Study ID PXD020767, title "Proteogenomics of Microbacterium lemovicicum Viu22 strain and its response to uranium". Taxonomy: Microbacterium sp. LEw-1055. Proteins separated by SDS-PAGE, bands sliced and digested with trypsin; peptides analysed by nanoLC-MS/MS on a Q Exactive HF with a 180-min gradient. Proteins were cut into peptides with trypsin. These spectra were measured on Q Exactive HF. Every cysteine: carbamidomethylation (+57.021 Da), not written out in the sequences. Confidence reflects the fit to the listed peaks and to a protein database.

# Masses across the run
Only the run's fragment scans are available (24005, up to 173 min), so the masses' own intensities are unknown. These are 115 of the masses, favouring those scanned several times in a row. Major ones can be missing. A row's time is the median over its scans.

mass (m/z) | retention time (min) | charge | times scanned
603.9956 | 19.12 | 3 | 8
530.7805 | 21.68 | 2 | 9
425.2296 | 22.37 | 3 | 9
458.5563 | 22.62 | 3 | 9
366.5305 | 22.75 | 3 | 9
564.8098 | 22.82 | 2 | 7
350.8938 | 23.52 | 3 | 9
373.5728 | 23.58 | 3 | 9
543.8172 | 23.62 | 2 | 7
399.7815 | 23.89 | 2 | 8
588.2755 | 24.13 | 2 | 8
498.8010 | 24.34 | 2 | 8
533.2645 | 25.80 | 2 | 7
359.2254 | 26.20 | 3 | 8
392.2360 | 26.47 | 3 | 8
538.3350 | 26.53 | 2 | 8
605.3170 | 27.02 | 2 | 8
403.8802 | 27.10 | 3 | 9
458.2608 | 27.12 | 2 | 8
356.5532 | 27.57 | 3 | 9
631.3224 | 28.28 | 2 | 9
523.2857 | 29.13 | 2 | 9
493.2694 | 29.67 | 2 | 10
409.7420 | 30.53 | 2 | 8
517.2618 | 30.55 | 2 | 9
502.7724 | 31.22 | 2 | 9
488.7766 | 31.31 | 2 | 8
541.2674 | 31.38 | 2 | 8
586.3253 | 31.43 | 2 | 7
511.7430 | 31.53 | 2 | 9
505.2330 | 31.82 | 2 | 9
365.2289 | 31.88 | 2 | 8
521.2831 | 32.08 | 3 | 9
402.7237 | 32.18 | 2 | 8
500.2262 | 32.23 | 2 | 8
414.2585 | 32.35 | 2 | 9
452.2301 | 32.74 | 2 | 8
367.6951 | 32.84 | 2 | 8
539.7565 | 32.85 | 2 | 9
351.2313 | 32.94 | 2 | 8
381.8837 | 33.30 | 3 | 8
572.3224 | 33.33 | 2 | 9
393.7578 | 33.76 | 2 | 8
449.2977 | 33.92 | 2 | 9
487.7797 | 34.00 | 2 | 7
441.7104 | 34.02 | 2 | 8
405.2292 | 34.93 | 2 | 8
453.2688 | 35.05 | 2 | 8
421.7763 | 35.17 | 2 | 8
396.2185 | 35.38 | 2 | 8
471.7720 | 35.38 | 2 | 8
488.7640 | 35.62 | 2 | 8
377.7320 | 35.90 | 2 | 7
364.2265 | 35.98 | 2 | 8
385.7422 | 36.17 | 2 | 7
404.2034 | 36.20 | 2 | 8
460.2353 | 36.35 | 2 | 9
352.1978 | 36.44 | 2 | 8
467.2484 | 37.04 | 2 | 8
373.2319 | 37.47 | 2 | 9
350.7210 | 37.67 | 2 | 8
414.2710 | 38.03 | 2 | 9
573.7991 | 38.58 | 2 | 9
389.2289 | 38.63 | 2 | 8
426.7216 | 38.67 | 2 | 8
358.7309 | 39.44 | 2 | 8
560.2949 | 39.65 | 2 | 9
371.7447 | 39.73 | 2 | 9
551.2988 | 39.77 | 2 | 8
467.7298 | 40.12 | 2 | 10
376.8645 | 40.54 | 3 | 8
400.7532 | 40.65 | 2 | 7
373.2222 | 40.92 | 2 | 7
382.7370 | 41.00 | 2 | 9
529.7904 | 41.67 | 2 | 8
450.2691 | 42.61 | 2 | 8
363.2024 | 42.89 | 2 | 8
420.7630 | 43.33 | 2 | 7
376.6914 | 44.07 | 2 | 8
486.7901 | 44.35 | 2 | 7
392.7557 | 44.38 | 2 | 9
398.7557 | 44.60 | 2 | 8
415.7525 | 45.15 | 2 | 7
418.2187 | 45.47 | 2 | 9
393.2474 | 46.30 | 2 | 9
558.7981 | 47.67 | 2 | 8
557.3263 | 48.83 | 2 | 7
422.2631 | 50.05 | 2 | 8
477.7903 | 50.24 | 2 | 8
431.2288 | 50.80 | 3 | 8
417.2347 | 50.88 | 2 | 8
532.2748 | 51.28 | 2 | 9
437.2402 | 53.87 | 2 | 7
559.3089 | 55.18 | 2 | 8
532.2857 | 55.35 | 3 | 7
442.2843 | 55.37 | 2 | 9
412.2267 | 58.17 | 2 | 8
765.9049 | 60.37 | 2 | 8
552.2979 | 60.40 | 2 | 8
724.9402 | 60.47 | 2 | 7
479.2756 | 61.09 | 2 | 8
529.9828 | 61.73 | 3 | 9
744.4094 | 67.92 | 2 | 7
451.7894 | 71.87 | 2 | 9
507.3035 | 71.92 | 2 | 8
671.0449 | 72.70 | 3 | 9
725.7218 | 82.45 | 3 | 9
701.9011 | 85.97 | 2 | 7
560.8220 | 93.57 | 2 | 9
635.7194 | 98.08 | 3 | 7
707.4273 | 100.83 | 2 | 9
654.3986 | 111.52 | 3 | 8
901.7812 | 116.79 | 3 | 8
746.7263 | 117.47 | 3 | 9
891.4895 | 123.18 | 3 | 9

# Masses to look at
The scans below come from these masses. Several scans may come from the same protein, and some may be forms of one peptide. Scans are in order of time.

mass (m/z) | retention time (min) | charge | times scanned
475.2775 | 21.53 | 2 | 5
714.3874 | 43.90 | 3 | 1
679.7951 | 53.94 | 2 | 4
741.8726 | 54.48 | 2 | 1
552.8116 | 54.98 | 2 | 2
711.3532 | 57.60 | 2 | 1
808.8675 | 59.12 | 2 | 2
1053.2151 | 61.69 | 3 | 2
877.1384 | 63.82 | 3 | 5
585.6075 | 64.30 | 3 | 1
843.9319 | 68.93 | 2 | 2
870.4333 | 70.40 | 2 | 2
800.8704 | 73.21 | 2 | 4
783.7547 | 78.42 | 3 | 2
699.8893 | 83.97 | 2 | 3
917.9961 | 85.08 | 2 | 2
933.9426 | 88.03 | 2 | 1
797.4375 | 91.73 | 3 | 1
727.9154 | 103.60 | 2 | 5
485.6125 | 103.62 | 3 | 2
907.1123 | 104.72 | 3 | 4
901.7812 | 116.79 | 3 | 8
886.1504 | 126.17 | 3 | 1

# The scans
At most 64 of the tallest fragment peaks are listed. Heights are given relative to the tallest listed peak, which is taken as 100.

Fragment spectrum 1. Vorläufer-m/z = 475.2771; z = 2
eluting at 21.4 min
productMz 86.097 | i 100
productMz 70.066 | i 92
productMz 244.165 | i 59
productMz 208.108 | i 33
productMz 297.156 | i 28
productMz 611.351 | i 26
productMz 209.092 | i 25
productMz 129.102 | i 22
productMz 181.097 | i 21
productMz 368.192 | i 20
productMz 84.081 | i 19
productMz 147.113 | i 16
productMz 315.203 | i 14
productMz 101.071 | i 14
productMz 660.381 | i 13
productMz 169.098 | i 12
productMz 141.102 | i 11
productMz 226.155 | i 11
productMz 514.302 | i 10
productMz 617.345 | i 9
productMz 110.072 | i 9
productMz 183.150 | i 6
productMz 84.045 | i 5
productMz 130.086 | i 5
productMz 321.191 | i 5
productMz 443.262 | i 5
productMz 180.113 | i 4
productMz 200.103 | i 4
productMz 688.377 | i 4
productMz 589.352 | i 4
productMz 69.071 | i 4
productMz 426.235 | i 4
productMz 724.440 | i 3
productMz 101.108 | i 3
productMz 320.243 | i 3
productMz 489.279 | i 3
Marked peaks: y1 at 147.113; y2 at 244.165; y3 at 315.203; y4 at 443.262; y5 at 514.302; y6 at 611.351; y7 at 724.440; y1-18 at 129.102; y1-17 at 130.086; y2-18 at 226.155; y4-17 at 426.235; b2-18 at 208.108; b2-17 at 209.092; b3-18 at 321.191; b5-18 at 489.279; b6-18 at 617.345; b7-18 at 688.377; a1 at 101.071; internal-PA-28 at 141.102; internal-PA at 169.098; internal-AQ at 200.103; internal-PAQ at 297.156; internal-PAQA at 368.192; Imm-P at 70.066; Imm-Q-17 at 84.045; Imm-K-17 at 84.081; Imm-L/I at 86.097; Imm-K at 101.108
Matches:
#1 QPIPAQAPK	0.99

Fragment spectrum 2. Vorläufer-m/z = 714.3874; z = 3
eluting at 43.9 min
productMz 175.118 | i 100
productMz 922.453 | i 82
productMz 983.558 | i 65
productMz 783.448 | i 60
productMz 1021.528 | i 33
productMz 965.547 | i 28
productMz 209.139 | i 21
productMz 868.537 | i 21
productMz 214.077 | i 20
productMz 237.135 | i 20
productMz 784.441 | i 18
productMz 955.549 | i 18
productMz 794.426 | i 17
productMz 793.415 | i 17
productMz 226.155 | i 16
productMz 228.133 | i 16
Marked peaks: y1 at 175.118; y6 at 793.415; y7 at 922.453; y8 at 1021.528; b7 at 783.448; b9 at 983.558; b9-18 at 965.547; internal-HV-28 at 209.139; internal-PK at 226.155; internal-IN at 228.133; internal-HV at 237.135
Matches:
#1 QRGITINISHVEYETPKR	0.90

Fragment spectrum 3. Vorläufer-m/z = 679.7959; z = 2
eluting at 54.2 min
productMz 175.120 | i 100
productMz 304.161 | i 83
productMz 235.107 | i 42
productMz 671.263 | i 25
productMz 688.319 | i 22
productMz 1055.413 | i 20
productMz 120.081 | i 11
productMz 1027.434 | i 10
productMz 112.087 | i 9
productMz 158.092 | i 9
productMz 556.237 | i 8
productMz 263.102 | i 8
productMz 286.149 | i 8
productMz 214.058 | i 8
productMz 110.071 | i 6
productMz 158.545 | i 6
Marked peaks: y1 at 175.120; y2 at 304.161; y6 at 688.319; b5 at 556.237; b6 at 671.263; b10 at 1055.413; y1-17 at 158.092; y2-18 at 286.149; a10 at 1027.434; Imm-R-17 at 112.087; Imm-F at 120.081
Matches:
#1 DFASIDSAPEER plus a sodium ion in place of a proton (+21.982 Da), site not determined	0.25

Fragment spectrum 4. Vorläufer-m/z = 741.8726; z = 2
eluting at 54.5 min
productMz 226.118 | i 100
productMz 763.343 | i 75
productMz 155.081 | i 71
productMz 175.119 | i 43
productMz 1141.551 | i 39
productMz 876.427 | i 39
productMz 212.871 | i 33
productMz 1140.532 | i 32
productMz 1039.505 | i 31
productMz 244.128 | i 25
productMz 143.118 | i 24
Marked peaks: y1 at 175.119; y7 at 763.343; y8 at 876.427; y9 at 1039.505; y10 at 1140.532; b3 at 244.128; b2-18 at 155.081; b3-18 at 226.118
Matches:
#1 ATAVTYLGCVNGTR	0.90

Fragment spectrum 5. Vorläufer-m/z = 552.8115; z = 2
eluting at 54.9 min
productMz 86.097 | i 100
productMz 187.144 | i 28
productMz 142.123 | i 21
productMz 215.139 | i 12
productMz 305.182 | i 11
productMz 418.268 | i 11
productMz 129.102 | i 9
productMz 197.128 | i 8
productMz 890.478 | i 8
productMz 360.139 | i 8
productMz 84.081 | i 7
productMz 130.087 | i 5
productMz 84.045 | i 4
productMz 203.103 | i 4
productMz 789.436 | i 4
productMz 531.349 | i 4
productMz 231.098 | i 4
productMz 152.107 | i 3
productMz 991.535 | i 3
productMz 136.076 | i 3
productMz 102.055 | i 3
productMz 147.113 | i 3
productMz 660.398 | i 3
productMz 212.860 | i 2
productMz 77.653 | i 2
Marked peaks: y1 at 147.113; y3 at 305.182; y4 at 418.268; y5 at 531.349; y6 at 660.398; y7 at 789.436; y8 at 890.478; y9 at 991.535; b2 at 215.139; y1-18 at 129.102; y1-17 at 130.087; b2-18 at 197.128; a2 at 187.144; internal-TT at 203.103; internal-TE at 231.098; internal-TEE at 360.139; Imm-E-18 at 84.045; Imm-K-17 at 84.081; Imm-L/I at 86.097; Imm-E at 102.055
Matches:
#1 ITTEEILGTK	0.99

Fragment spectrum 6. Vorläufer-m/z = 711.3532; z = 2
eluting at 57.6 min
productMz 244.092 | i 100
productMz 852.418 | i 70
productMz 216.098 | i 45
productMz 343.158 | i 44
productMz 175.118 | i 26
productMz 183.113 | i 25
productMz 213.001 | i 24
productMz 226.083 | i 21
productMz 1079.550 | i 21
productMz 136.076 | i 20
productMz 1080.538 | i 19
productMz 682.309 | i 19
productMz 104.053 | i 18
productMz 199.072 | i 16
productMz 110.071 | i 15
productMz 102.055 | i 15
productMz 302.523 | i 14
Marked peaks: y1 at 175.118; y5 at 682.309; y7 at 852.418; y9 at 1079.550; b2 at 244.092; b3 at 343.158; b2-18 at 226.083; a2 at 216.098; Imm-E at 102.055; Imm-Y at 136.076
Matches:
#1 NEVNLGITENYR	0.90

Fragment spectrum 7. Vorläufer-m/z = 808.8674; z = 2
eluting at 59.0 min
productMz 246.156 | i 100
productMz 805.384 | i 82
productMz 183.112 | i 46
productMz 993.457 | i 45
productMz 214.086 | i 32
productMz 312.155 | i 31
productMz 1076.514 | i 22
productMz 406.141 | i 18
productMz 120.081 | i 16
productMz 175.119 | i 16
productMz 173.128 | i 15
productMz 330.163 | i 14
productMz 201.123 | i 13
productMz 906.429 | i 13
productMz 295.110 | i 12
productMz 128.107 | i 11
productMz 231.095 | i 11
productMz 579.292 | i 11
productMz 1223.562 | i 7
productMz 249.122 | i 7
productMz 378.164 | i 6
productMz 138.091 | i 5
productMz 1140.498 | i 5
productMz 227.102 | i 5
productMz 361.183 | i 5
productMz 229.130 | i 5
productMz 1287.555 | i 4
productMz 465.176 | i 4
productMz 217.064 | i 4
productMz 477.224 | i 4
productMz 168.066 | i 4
Marked peaks: y1 at 175.119; y2 at 246.156; y3 at 361.183; y5 at 579.292; y7 at 805.384; y8 at 906.429; y9 at 993.457; y10 at 1140.498; y11 at 1287.555; b2 at 201.123; b3 at 330.163; y2-17 at 229.130; y11-64 at 1223.562; b2-18 at 183.112; b3-18 at 312.155; a2 at 173.128; internal-PE at 227.102; internal-TE at 231.095; internal-FM[Oxidation] at 295.110; internal-TEF at 378.164; Imm-F at 120.081
Matches:
#1 VTEFM[Oxidation]STPEFADAR	0.99

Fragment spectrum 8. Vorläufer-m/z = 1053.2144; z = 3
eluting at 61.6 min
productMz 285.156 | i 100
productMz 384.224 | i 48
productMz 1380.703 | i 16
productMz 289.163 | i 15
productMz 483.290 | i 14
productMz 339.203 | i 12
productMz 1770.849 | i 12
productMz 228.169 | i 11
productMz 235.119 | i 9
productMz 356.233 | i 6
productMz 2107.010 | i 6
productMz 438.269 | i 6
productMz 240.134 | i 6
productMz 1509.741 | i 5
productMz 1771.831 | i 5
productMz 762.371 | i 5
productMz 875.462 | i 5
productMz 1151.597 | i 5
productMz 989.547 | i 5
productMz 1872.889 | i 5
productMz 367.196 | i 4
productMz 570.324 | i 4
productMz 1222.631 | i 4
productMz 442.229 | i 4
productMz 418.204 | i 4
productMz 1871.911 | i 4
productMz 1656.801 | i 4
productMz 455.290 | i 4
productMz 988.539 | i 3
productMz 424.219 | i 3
Marked peaks: y3 at 289.163; y4 at 418.204; y7 at 762.371; y8 at 875.462; y9 at 988.539; y10 at 1151.597; y11 at 1222.631; y13 at 1380.703; y14 at 1509.741; y15 at 1656.801; y16 at 1770.849; y17 at 1871.911; b3 at 285.156; b4 at 384.224; b5 at 483.290; b4-17 at 367.196; internal-VK at 228.169; internal-PH at 235.119; internal-PGSVT at 442.229
Matches:
#1 GQVVVKPGSVTPHTNFEGTAYILSKEEGGR	0.99

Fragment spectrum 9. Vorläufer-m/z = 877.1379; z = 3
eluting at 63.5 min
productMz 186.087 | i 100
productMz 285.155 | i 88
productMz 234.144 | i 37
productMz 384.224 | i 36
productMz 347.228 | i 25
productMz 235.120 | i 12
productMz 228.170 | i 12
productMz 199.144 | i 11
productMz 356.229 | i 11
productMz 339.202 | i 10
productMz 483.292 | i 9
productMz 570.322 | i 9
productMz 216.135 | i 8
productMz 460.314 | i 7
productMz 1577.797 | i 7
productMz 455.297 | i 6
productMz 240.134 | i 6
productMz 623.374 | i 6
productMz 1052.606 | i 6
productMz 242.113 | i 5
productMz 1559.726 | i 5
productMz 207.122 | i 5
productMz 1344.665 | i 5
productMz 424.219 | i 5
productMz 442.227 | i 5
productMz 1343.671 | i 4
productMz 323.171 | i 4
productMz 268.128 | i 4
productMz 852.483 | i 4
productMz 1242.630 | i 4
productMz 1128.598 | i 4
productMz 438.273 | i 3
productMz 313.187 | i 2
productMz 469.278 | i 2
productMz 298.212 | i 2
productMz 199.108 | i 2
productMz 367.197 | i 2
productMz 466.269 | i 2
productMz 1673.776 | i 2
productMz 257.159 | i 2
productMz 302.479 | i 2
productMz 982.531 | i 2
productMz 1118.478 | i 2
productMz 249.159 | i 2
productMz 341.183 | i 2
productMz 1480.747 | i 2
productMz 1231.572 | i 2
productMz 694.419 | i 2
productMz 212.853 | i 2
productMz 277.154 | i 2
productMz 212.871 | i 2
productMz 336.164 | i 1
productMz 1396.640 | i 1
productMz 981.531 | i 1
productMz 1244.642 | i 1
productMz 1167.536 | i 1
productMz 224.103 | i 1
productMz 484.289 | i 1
Compared with scan 8, the neutral mass is about 528.23 Da lighter. The peaks in common include scan 8's b3, b4 and b5. Moved by the same mass: that scan's y7 to 234.144 (y2 here), y8 to 347.228 (y3 here), y9 to 460.314 (y4 here), y10 to 623.374 (y5 here), y14 to 981.531 (y9 here).
Marked peaks: y2 at 234.144; y3 at 347.228; y4 at 460.314; y5 at 623.374; y6 at 694.419; y9 at 981.531; y10 at 1128.598; y11 at 1242.630; y12 at 1343.671; y13 at 1480.747; y14 at 1577.797; b2 at 186.087; b3 at 285.155; b4 at 384.224; b5 at 483.292; b9 at 852.483; b11 at 1052.606; y2-18 at 216.135; y6-17(2+) at 339.202; b3-17 at 268.128; b4-17 at 367.197; b5-17 at 466.269; a3 at 257.159; a4 at 356.229; a5 at 455.297; internal-TP at 199.108; internal-VV at 199.144; internal-PH-28 at 207.122; internal-PGS-18 at 224.103; internal-VK at 228.170; internal-PH at 235.120; internal-PGS at 242.113; internal-YI-28 at 249.159; internal-YI at 277.154; internal-VVV at 298.212; internal-TPH at 336.164; internal-PGSV at 341.183; internal-PGSVT at 442.227; y9 13C at 982.531; y12 13C at 1344.665
Matches:
#1 GQVVVKPGSVTPHTNFEGTAYILSK	0.99

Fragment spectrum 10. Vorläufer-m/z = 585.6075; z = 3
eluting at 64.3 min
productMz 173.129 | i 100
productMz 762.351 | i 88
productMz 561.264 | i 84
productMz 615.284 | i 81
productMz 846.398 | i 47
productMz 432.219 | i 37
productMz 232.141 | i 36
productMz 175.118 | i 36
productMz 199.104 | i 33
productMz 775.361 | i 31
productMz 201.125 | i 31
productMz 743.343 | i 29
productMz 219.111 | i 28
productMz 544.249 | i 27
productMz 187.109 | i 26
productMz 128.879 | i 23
Marked peaks: y1 at 175.118; y2 at 232.141; y4 at 432.219; y5 at 561.264; y7 at 775.361; y8 at 846.398; b6 at 544.249; b7 at 615.284; b8 at 762.351; internal-AF at 219.111
Matches:
#1 GRGASDAFFADVEAEGR	0.99

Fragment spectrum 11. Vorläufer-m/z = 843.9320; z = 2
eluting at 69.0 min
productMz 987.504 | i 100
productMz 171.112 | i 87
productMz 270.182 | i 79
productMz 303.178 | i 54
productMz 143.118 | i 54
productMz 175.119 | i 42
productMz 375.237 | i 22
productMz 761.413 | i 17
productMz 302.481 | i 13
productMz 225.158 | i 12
Marked peaks: y1 at 175.119; y3 at 375.237; y7 at 761.413; y9 at 987.504; b2 at 171.112; b3 at 270.182; a2 at 143.118
Matches:
#1 AVVVESDPETLGDSLR	0.90

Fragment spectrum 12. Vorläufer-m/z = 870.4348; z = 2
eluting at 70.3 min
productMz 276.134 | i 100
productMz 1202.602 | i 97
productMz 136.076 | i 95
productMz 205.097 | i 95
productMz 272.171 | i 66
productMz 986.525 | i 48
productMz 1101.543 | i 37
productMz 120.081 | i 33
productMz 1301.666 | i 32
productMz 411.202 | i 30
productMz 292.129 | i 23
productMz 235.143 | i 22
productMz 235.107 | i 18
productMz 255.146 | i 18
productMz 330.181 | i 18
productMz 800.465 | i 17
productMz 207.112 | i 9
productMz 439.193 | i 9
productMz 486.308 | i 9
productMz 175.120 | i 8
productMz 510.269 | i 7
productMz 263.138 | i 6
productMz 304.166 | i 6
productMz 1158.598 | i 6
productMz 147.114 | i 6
Marked peaks: y1 at 175.120; y2 at 272.171; y4 at 486.308; y7 at 800.465; y9 at 986.525; y10 at 1101.543; y11 at 1202.602; y12 at 1301.666; b2 at 205.097; b3 at 276.134; b4 at 439.193; y2-17 at 255.146; a4 at 411.202; internal-AY-28 at 207.112; internal-AY at 235.107; internal-YV-28 at 235.143; internal-YV at 263.138; internal-GAY at 292.129; Imm-F at 120.081; Imm-Y at 136.076
Matches:
#1 FGAYVTDGETNVTIPR	0.99

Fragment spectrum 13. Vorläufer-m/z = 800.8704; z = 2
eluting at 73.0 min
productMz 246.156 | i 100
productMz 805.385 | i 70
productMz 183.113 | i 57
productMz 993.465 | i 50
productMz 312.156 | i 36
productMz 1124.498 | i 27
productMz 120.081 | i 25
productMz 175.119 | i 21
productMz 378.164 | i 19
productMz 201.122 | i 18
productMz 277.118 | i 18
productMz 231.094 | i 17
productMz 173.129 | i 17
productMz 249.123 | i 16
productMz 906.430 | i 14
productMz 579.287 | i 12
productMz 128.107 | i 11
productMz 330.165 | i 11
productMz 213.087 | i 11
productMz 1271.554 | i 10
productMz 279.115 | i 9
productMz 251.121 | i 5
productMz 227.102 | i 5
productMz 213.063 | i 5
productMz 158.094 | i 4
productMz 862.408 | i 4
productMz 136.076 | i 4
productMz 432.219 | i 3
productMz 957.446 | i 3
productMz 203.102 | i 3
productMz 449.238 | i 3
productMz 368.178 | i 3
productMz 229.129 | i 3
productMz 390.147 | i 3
Relative to scan 7, the neutral mass is about 15.99 Da lighter. The peaks in common include scan 7's b2, b3, y1, y2, y5, y7, y8 and y9. Moved by the same mass: scan 7's y10 to 1124.498, y11 to 1271.554.
Marked peaks: y1 at 175.119; y2 at 246.156; y4 at 432.219; y5 at 579.287; y7 at 805.385; y8 at 906.430; y9 at 993.465; y10 at 1124.498; y11 at 1271.554; b2 at 201.122; b3 at 330.165; y1-17 at 158.094; y2-17 at 229.129; b2-18 at 183.113; b3-18 at 312.156; a2 at 173.129; internal-PE at 227.102; internal-EF-28 at 249.123; internal-FM-28 at 251.121; internal-EF at 277.118; internal-FM at 279.115; internal-TEF at 378.164; Imm-F at 120.081
Matches:
#1 VTEFMSTPEFADAR	0.99

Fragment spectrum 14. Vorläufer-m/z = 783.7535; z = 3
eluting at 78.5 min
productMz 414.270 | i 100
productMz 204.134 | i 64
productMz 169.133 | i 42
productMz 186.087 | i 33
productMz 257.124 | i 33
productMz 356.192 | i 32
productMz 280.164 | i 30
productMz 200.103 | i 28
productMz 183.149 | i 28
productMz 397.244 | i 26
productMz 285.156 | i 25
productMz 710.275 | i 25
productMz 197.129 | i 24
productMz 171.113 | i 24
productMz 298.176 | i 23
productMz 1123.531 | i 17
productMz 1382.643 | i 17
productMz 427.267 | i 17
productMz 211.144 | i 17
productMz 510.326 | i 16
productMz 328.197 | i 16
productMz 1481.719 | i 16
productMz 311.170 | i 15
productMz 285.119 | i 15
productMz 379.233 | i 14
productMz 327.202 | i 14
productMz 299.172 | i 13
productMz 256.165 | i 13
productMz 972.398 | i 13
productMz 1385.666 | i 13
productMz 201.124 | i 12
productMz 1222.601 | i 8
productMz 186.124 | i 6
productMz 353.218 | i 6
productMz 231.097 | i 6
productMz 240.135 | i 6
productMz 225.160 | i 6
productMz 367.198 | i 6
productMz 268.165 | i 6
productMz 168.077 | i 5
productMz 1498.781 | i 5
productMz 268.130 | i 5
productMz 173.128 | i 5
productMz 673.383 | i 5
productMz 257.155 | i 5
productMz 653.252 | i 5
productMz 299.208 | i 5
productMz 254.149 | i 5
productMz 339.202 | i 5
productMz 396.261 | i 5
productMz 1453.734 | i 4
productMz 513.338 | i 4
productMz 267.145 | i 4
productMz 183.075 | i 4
Marked peaks: y2 at 204.134; y4 at 414.270; y5 at 513.338; y11 at 1123.531; y12 at 1222.601; y13 at 1385.666; b2 at 171.113; b3 at 299.172; b4 at 356.192; y2-18 at 186.124; y3-18 at 299.208; y4-18 at 396.261; y4-17 at 397.244; y14-17 at 1481.719; a4 at 328.197; internal-GVP at 254.149; internal-AQG at 257.124; internal-PIG at 268.165; internal-PVT-18 at 280.164; internal-QGV at 285.156; internal-PVT at 298.176; internal-GVPV at 353.218; internal-PVTVL at 510.326
Matches:
#1 VAQGVPVTVLYVGHGDDEVPIGK	0.90

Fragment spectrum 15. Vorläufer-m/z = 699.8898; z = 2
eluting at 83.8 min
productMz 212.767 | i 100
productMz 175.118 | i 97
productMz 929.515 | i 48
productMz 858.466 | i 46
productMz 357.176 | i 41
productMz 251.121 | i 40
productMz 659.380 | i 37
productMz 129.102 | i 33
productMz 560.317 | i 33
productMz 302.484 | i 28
Marked peaks: y1 at 175.118; y5 at 560.317; y6 at 659.380; y8 at 858.466; y9 at 929.515; b4 at 357.176
Matches:
#1 AGIDLAQAVAQVSR	0.90

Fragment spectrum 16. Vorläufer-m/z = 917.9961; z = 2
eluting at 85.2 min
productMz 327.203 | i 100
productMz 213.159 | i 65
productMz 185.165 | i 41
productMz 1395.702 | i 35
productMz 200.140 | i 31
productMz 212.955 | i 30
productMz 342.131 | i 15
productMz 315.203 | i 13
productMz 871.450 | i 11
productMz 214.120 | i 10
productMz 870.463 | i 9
Marked peaks: y3 at 315.203; y8 at 870.463; y13 at 1395.702; b2 at 213.159; b3 at 327.203; y2-18 at 200.140; a2 at 185.165; internal-VN at 214.120; internal-PED at 342.131
Matches:
#1 IVNIPEDLAPDELTPAK	0.90

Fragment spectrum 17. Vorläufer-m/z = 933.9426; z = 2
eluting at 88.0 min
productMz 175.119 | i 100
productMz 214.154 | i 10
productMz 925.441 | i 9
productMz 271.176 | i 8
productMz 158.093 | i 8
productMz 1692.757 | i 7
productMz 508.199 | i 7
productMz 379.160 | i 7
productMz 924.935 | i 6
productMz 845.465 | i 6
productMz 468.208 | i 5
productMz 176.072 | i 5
Marked peaks: y1 at 175.119; y7 at 845.465; b3 at 379.160; b4 at 508.199; b15 at 1692.757; y1-17 at 158.093; y2-17 at 271.176; a2 at 214.154; p-18(2+) at 924.935; p-17(2+) at 925.441
Matches:
#1 QLDEAWAGENCGLLLR plus a sodium ion in place of a proton (+21.982 Da), site not determined	0.40

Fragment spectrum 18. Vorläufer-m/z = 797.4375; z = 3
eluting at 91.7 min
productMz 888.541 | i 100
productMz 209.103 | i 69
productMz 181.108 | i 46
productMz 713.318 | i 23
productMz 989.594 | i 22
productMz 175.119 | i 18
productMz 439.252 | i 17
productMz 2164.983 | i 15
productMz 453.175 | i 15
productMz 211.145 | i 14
Marked peaks: y1 at 175.119; y8 at 888.541; y9 at 989.594; b2 at 209.103; b4 at 453.175; b6 at 713.318; a2 at 181.108; internal-LP at 211.145; internal-PLLD at 439.252
Matches:
#1 HADEFLPLLDLHTPIVPAVHR	0.90

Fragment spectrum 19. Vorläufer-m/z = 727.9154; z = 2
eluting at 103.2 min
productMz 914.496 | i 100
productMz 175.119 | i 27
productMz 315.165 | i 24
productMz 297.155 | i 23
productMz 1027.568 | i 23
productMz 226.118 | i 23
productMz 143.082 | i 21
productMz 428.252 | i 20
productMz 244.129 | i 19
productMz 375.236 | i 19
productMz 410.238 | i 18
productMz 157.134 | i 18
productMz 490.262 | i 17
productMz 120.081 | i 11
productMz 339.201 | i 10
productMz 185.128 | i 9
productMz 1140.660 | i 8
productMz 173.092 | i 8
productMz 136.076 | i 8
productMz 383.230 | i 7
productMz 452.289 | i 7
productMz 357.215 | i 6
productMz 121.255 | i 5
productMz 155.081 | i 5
Marked peaks: y1 at 175.119; y3 at 375.236; y4 at 490.262; y8 at 914.496; y9 at 1027.568; y10 at 1140.660; b2 at 143.082; b3 at 244.129; b4 at 315.165; b5 at 428.252; b3-18 at 226.118; b4-18 at 297.155; b5-18 at 410.238; internal-AT-18 at 155.081; internal-AL-28 at 157.134; internal-AT at 173.092; internal-AL at 185.128; internal-ATAL at 357.215
Matches:
#1 AATALLPVLDDLSR	0.99

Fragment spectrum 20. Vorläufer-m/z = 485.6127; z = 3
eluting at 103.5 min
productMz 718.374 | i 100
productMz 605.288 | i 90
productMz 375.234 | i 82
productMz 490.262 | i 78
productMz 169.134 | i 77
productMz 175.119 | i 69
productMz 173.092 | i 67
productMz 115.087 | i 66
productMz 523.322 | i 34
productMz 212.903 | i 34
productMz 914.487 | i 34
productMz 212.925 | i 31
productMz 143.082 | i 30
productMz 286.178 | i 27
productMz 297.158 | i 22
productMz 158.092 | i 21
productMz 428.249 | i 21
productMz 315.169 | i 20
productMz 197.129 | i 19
The same neutral mass as scan 19, at another charge and at about the same time. The peaks in common include that scan's b2, b4, b5, y1, y3, y4 and y8.
Marked peaks: y1 at 175.119; y3 at 375.234; y4 at 490.262; y5 at 605.288; y6 at 718.374; y8 at 914.487; b2 at 143.082; b4 at 315.169; b5 at 428.249; y1-17 at 158.092; b4-18 at 297.158; b6-18 at 523.322; a2 at 115.087; internal-PV-28 at 169.134; internal-AT at 173.092; internal-PV at 197.129; internal-TAL at 286.178
Matches:
#1 AATALLPVLDDLSR	0.99

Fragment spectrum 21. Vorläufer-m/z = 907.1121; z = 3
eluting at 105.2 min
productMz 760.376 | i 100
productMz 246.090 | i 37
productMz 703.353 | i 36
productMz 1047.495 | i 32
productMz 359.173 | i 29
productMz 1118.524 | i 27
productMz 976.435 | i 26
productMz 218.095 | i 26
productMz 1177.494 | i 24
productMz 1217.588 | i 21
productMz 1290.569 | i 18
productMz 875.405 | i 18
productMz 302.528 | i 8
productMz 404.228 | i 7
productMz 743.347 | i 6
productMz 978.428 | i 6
Marked peaks: y3 at 404.228; y6 at 703.353; y7 at 760.376; y8 at 875.405; y9 at 976.435; y10 at 1047.495; y11 at 1118.524; y12 at 1217.588; b2 at 246.090; b3 at 359.173; b12 at 1177.494; b13 at 1290.569; y7-17 at 743.347; a2 at 218.095
Matches:
#1 NMITGAAQM[Oxidation]DGAILVVAATDGPMAQTR	0.90

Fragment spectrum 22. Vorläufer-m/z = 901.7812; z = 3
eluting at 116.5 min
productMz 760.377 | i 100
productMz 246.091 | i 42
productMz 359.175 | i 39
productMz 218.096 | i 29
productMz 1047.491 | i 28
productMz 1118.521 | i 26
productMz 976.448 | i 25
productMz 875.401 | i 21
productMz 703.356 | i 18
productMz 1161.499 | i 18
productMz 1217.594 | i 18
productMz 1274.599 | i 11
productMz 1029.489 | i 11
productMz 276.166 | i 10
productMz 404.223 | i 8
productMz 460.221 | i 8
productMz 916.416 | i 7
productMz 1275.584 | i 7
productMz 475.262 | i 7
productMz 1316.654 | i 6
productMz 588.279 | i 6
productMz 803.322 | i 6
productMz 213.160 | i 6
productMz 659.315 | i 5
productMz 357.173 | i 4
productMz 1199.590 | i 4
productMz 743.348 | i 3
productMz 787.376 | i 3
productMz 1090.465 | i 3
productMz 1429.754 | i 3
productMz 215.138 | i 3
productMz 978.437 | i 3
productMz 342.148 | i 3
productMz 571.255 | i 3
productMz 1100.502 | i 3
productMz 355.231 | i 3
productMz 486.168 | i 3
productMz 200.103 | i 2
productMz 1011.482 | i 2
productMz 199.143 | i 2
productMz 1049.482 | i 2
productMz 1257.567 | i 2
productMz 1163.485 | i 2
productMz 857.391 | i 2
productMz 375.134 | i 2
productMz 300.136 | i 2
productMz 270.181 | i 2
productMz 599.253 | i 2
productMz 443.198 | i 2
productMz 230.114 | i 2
Relative to scan 21, the neutral mass is about 15.99 Da lighter. Recurring here: that scan's y3, y6, y7, y8, y9, y10, y11 and y12. Moved by the same mass: scan 21's b12 to 1161.499, b13 to 1274.599.
Marked peaks: y2 at 276.166; y3 at 404.223; y4 at 475.262; y6 at 703.356; y7 at 760.377; y8 at 875.401; y9 at 976.448; y10 at 1047.491; y11 at 1118.521; y12 at 1217.594; y13 at 1316.654; y14 at 1429.754; b2 at 246.091; b3 at 359.175; b4 at 460.221; b6 at 588.279; b7 at 659.315; b8 at 787.376; b11 at 1090.465; b12 at 1161.499; b13 at 1274.599; y7-17 at 743.348; y8-18 at 857.391; y10-18 at 1029.489; y11-18 at 1100.502; y12-18 at 1199.590; b3-17 at 342.148; b4-17 at 443.198; b6-17 at 571.255; b13-17 at 1257.567; a2 at 218.096; internal-VV at 199.143; internal-AQ at 200.103; internal-LV at 213.160; internal-IT at 215.138; internal-QT at 230.114; internal-VVA at 270.181; internal-PMA at 300.136; internal-GAIL at 355.231; internal-QMD at 375.134
Matches:
#1 NMITGAAQMDGAILVVAATDGPMAQTR	0.99

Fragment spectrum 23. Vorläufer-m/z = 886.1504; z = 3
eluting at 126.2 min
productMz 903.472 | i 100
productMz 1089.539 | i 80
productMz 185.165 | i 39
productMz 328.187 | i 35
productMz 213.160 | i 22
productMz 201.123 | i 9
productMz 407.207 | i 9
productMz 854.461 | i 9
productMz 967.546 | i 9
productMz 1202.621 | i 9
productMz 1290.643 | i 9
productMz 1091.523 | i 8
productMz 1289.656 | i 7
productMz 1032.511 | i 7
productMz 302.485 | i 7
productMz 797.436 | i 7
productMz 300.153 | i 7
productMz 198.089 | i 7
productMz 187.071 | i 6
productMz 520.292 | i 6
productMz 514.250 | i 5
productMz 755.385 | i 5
Marked peaks: no ion series assigned
Matches: none found

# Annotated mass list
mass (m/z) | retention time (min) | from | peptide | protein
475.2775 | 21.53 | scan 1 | QPIPAQAPK | -
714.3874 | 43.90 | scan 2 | QRGITINISHVEYETPKR | tuf
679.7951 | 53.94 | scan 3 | DFASIDSAPEER with a sodium ion in place of a proton (+21.982 Da); the site is not settled (only a guess) | tuf, if the peptide is right
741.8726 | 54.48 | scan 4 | ATAVTYLGCVNGTR | -
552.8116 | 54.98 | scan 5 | ITTEEILGTK | -
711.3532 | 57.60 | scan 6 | NEVNLGITENYR | -
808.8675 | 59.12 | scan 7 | VTEFM[Oxidation]STPEFADAR | -
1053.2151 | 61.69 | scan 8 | GQVVVKPGSVTPHTNFEGTAYILSKEEGGR | tuf
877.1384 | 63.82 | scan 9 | GQVVVKPGSVTPHTNFEGTAYILSK | tuf
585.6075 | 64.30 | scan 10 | GRGASDAFFADVEAEGR | -
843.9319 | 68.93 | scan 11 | AVVVESDPETLGDSLR | -
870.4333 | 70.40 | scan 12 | FGAYVTDGETNVTIPR | topA
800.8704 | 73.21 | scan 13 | VTEFMSTPEFADAR | -
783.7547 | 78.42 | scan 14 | VAQGVPVTVLYVGHGDDEVPIGK | -
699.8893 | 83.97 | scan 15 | AGIDLAQAVAQVSR | -
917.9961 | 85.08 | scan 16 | IVNIPEDLAPDELTPAK | a variant or close relative of topA
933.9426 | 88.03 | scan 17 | QLDEAWAGENCGLLLR plus a sodium ion in place of a proton (+21.982 Da), site not determined (only a guess) | tuf, if the peptide is right
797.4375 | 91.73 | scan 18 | HADEFLPLLDLHTPIVPAVHR | -
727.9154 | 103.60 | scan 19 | AATALLPVLDDLSR | -
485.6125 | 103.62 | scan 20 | AATALLPVLDDLSR | -
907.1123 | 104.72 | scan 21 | NMITGAAQM[Oxidation]DGAILVVAATDGPMAQTR | tuf
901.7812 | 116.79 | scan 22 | NMITGAAQMDGAILVVAATDGPMAQTR | tuf
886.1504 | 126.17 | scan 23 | not assigned | -

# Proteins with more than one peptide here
- Scans 2, 8, 9, 21 and 22: 4 peptides of Elongation factor Tu (tuf, A0A147F023, Microbacterium testaceum). These scans cover residues 61-78, 94-120 and 293-322 of its 397 residues. Scans 3 and 17 may belong here too.
- Scans 12 and 16: 2 peptides of Type I DNA topoisomerase (topA, A0ACD4B3D9, Microbacterium maritypicum) or of its close relatives.